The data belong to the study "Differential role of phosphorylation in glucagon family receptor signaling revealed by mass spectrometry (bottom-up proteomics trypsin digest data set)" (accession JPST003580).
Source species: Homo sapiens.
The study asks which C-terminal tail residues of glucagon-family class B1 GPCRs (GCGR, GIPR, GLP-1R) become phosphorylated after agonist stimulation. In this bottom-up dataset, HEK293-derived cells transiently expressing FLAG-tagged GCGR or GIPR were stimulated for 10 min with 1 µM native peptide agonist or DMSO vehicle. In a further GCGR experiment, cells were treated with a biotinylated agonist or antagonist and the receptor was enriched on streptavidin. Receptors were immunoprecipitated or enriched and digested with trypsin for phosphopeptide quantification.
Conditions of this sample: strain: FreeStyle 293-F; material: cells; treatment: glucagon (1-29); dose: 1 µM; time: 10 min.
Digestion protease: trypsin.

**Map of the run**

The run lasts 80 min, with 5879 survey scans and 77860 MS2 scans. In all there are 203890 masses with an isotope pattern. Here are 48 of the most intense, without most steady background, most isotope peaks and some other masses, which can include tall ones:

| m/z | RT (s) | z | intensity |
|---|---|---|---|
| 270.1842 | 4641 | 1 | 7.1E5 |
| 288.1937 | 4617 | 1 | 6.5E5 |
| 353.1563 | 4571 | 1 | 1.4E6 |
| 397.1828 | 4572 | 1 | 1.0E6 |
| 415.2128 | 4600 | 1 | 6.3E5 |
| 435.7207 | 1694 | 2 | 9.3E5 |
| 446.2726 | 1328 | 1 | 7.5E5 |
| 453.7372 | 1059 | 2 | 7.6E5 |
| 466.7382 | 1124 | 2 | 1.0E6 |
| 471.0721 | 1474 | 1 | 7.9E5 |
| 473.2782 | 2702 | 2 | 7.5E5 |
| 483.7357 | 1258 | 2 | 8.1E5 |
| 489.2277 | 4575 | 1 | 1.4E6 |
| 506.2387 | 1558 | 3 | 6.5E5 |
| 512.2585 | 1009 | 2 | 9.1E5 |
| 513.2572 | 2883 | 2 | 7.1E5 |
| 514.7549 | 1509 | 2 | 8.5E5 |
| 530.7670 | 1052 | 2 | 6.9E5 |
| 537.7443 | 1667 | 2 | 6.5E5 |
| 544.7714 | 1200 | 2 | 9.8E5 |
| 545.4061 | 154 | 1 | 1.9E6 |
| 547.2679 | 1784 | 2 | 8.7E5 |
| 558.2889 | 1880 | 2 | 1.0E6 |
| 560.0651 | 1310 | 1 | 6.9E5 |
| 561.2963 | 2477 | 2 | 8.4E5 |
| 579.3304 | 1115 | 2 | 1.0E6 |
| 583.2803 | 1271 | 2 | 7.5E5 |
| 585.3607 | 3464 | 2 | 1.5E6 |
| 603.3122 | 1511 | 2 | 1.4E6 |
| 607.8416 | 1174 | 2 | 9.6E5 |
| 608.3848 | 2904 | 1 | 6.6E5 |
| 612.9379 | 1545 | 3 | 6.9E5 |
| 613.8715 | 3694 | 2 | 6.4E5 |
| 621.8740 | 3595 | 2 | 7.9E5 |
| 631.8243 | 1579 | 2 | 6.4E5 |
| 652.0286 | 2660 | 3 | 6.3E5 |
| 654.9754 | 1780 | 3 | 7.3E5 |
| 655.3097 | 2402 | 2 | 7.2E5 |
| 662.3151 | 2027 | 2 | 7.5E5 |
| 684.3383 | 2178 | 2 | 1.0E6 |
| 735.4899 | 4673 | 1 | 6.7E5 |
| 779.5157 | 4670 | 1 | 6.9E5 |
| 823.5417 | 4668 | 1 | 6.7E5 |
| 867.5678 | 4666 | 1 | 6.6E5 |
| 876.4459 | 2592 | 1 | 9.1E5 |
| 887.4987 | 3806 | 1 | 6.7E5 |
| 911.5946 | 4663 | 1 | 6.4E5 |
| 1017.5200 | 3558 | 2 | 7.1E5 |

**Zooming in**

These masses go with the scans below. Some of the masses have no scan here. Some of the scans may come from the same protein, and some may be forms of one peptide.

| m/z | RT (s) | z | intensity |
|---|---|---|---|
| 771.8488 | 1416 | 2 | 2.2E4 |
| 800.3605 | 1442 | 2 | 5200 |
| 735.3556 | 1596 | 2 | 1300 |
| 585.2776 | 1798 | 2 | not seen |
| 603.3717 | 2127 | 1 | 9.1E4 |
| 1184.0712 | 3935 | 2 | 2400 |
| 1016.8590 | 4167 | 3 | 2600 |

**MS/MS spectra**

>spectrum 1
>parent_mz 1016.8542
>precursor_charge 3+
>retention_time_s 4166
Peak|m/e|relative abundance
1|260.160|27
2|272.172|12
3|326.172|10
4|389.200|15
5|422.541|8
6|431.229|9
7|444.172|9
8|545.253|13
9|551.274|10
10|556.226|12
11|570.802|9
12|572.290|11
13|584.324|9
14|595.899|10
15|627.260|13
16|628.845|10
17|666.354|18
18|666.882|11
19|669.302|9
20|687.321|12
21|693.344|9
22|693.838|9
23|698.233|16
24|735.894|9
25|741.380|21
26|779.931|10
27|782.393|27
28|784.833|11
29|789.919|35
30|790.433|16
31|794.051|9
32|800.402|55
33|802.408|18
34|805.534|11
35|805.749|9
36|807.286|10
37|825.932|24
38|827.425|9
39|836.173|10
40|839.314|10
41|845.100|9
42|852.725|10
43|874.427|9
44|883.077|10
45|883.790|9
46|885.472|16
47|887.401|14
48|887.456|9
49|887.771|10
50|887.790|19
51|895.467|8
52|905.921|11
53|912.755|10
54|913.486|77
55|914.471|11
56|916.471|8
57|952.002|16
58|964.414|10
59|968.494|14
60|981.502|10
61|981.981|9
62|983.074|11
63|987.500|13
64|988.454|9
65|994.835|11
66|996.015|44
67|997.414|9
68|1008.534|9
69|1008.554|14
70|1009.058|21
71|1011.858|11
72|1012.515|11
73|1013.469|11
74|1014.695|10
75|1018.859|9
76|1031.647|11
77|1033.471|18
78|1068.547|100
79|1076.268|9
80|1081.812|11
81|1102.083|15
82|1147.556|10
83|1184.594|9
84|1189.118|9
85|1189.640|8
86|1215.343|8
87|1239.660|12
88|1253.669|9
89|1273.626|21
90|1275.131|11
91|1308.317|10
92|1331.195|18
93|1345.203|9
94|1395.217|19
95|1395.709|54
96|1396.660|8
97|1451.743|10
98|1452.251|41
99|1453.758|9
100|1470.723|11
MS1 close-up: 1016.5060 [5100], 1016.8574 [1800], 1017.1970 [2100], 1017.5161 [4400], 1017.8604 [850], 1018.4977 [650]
Peak identities: y2 (260.160); int(PEV) (326.172); y3 (389.200); b5 (572.290); int(PSRPEV) (666.354); b6-H2O (669.302); b6 (687.321); b7-H2O (782.393); b14++ (789.919); b7 (800.402); b16++ (895.467); b8 (913.486); b17++ (952.002); b18++ (1008.554); b18++ isotope (1009.058); y9 (1033.471); y19++ (1068.547); b11 (1253.669); b25++ (1395.217); b25++ isotope (1395.709); b26++ (1451.743); y13 (1470.723)
Match: LSELEDLLPSRPEVPNIIGETEEVELQ (fairly high)
Protein: DnaJ homolog subfamily A member 2 (DNAJA2, O60884)

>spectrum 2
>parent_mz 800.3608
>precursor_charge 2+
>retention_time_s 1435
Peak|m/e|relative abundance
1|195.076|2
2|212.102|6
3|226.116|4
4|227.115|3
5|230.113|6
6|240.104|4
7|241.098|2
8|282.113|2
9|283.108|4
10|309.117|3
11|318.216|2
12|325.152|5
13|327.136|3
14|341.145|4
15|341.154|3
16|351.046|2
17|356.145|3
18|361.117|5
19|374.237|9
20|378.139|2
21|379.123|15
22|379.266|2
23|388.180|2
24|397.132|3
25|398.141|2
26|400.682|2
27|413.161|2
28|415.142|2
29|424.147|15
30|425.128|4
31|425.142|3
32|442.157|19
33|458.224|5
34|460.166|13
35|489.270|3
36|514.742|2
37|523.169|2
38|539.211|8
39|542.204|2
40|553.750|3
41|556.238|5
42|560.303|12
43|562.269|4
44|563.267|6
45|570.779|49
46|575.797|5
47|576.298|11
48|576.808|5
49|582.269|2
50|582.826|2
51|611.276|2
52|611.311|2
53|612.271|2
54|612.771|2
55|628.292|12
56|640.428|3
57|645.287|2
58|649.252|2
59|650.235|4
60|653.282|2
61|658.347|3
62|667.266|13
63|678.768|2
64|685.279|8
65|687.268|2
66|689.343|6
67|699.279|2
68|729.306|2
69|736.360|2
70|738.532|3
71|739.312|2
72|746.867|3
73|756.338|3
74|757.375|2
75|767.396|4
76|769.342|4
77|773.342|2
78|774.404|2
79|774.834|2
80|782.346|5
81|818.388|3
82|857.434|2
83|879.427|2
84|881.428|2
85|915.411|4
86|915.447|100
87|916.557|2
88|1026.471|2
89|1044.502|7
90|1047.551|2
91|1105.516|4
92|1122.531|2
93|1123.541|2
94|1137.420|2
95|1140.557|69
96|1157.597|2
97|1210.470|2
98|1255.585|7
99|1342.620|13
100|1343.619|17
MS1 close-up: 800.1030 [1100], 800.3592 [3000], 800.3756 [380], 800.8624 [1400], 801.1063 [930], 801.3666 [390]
Peak identities: int(PQ) (226.116); a2 (230.113); b3-H2O (327.136); int(DPQ) (341.145); int(PEE) (356.145); y4 (374.237); b4-H2O (442.157); y9++ (458.224); b4 (460.166); y5 (489.270); b5-H2O (539.211); y6 (560.303); y11-NH3++ (562.269); y11++ (570.779); y12++ (628.292); b6-H2O (667.266); b6 (685.279); y7 (689.343); b7 (782.346); y8 (818.388); y9 (915.447); y10-NH3 (1026.471); y11-H2O (1122.531); y11-NH3 (1123.541); y11 (1140.557); y12 (1255.585); y13 (1342.620); y13 isotope (1343.619)
Match: [Carbamidomethyl]-EASDPQPEEADGGLK (medium)
Protein: F-actin-capping protein subunit alpha-1 (CAPZA1, P52907), if the peptide is right

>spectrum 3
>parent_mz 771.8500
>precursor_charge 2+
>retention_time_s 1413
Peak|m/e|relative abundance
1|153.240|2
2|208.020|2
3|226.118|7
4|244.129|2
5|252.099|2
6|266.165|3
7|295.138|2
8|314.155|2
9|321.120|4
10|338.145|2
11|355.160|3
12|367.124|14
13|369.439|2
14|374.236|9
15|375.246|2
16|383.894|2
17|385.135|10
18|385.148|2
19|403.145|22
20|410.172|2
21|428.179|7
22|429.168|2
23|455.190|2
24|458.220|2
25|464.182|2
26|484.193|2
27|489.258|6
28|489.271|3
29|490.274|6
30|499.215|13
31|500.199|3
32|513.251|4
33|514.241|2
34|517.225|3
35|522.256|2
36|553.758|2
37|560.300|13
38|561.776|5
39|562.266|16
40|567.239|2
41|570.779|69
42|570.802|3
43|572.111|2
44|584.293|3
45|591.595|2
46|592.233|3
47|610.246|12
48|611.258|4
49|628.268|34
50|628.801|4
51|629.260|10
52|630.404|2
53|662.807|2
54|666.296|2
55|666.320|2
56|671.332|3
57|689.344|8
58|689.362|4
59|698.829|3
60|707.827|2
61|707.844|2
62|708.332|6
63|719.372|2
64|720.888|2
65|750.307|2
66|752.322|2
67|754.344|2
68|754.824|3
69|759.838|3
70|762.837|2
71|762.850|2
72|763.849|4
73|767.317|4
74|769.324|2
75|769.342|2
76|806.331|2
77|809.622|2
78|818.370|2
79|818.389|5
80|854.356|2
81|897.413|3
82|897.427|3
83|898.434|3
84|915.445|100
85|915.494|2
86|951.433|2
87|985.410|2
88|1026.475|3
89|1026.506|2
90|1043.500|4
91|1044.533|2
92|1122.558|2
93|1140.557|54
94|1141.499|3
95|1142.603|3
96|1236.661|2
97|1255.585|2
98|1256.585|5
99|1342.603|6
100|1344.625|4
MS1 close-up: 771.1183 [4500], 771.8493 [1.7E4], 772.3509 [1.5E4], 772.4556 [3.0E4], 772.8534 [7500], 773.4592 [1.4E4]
Peak identities: int(PQ) (226.118); int(QPE) (355.160); y4 (374.236); b4-H2O (385.135); b4 (403.145); int(SDPQ) (428.179); y9++ (458.220); y5 (489.271); b5 (500.199); y10-H2O++ (513.251); y10++ (522.256); y6 (560.300); y11-H2O++ (561.776); y11-NH3++ (562.266); y11++ (570.779); b6-H2O (610.246); b6 (628.268); y13-H2O++ (662.807); y7-H2O (671.332); y7 (689.344); y14-NH3++ (698.829); p-H2O++ (762.850); y8 (818.389); b8 (854.356); y9-H2O (897.427); y9-H2O isotope (898.434); y9 (915.445); y10-NH3 (1026.475); y10 (1043.500); y11-H2O (1122.558); y11 (1140.557); y12 (1255.585); y13 (1342.603)
Match: EASDPQPEEADGGLK (high)
Protein: F-actin-capping protein subunit alpha-1 (CAPZA1, P52907)

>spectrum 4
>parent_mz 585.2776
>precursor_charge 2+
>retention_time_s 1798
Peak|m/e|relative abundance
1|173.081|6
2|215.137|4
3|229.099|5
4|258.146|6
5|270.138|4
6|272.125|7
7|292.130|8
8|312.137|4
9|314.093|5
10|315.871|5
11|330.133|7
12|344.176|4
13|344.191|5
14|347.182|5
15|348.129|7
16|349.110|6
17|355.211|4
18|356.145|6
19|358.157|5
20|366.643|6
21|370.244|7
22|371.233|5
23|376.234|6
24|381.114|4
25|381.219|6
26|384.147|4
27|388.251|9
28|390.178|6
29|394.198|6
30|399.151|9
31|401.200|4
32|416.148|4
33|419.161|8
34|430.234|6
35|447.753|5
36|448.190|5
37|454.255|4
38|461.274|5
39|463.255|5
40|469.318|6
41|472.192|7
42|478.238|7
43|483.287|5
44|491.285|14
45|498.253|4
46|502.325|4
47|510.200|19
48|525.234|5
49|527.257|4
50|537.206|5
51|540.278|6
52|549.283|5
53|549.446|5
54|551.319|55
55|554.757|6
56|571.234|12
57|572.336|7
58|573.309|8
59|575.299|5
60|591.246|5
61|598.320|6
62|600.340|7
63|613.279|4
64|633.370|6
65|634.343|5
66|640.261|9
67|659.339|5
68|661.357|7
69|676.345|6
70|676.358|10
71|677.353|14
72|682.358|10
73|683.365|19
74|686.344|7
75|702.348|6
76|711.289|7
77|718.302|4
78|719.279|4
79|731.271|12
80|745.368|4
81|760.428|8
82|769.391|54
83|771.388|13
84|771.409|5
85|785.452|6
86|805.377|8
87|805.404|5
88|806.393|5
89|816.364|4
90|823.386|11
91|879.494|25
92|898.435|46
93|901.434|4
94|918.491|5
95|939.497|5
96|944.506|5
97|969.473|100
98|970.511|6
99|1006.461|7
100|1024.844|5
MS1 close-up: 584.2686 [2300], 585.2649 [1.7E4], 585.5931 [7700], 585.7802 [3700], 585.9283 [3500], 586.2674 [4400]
Peak identities: b3 (272.125); int(EAE) (330.133); y3-H2O (370.244); y3-NH3 (371.233); y3 (388.251); int(AESM) (419.161); int(SMYQ) (510.200); y4 (551.319); y5 (682.358); y6 (769.391); y7 (898.435); y8 (969.473)
Match: AEAESMYQIK (high)
Protein: Keratin, type II cytoskeletal 8 (KRT8, P05787) (or a close relative)

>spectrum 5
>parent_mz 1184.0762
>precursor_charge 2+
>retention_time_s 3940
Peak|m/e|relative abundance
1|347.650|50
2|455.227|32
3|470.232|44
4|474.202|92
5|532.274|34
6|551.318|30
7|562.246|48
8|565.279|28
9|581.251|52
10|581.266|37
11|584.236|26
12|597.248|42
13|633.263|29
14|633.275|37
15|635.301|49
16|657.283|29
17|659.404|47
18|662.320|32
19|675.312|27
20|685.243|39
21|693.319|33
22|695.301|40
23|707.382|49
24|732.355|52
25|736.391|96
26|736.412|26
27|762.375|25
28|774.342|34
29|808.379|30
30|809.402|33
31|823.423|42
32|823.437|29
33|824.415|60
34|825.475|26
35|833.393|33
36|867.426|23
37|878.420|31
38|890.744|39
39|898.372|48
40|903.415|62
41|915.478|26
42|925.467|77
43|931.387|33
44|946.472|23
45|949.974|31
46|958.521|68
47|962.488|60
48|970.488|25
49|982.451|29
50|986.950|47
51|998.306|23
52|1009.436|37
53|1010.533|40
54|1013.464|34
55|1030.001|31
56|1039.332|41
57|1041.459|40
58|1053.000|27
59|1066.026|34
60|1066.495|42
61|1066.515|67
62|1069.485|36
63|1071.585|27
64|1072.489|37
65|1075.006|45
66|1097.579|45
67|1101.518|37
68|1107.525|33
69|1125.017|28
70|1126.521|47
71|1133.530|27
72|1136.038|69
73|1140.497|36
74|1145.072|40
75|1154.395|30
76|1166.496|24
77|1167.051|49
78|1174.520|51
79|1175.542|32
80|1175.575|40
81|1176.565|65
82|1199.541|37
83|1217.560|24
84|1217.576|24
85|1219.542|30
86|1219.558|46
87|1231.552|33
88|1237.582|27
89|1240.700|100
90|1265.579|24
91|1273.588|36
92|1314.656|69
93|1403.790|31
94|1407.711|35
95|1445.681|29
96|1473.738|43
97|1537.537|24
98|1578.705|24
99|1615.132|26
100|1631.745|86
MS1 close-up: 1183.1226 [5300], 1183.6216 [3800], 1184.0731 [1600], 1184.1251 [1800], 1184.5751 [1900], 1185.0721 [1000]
Peak identities: b6 (581.251); b8 (695.301); y7 (736.391); b9 (808.379); y8 (823.423); b11 (982.451); p-NH3++ (1175.542); b14 (1273.588); y13 (1314.656); b18 (1631.745)
Match: TTSGYAGGLSSAYGGLTSPGLSYSL (medium)
Protein: Keratin, type II cytoskeletal 8 (KRT8, P05787) (or a close relative), if the peptide is right

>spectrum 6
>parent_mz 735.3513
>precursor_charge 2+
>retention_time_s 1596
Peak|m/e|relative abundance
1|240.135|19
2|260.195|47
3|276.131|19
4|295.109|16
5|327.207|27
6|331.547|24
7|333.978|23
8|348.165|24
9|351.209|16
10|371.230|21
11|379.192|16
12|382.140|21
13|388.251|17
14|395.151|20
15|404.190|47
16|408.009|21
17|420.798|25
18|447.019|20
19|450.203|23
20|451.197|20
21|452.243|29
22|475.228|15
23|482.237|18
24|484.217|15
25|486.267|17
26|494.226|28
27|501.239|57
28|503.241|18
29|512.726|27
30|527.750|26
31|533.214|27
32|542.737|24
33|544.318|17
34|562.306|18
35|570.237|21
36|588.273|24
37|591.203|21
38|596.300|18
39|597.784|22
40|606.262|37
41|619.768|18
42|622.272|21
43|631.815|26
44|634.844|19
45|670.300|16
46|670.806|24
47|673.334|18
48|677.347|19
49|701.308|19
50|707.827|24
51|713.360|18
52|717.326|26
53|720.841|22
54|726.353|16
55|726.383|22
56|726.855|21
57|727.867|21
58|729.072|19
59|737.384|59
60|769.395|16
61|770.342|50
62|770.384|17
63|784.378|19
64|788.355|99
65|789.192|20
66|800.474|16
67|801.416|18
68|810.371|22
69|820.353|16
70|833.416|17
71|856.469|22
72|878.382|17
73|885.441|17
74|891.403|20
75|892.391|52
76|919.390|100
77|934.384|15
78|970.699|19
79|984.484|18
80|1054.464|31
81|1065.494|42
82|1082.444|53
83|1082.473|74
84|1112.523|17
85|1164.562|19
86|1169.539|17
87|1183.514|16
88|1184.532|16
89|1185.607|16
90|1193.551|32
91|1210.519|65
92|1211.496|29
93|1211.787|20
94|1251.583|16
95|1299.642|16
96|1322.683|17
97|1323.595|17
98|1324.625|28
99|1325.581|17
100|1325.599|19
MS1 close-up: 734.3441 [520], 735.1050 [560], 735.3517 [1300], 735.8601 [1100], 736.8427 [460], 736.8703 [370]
Peak identities: y2 (260.195); y3-NH3 (371.230); int(SMY) (382.140); y3 (388.251); b8-H2O++ (451.197); b4-NH3 (484.217); b4 (501.239); b9-NH3++ (533.214); b6 (701.308); p-H2O++ (726.353); p-NH3++ (726.855); y6 (769.395); b7-H2O (770.342); b7 (788.355); b8 (919.390); b9 (1082.444); y10 (1169.539); b10 (1210.519); b11 (1323.595)
Match: [Carbamidomethyl]-SRAEAESMYQIK (low) or SRAE[Carbamidomethyl]AESMYQIK (very low)
The fragments leave the site open.
Protein: Keratin, type II cytoskeletal 8 (KRT8, P05787) (or a close relative), if the peptide is right

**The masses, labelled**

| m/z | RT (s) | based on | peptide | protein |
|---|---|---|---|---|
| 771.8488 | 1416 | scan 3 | EASDPQPEEADGGLK | CAPZA1 |
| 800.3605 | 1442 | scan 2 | [Carbamidomethyl]-EASDPQPEEADGGLK (uncertain) | CAPZA1, if the peptide is right |
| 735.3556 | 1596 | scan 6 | [Carbamidomethyl]-SRAEAESMYQIK (only a guess) | KRT8 (or a close relative), if the peptide is right |
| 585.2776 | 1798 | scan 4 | AEAESMYQIK | KRT8 (or a close relative) |
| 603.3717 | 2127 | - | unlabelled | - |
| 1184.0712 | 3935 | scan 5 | TTSGYAGGLSSAYGGLTSPGLSYSL (uncertain) | KRT8 (or a close relative), if the peptide is right |
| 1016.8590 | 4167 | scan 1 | LSELEDLLPSRPEVPNIIGETEEVELQ | DNAJA2 |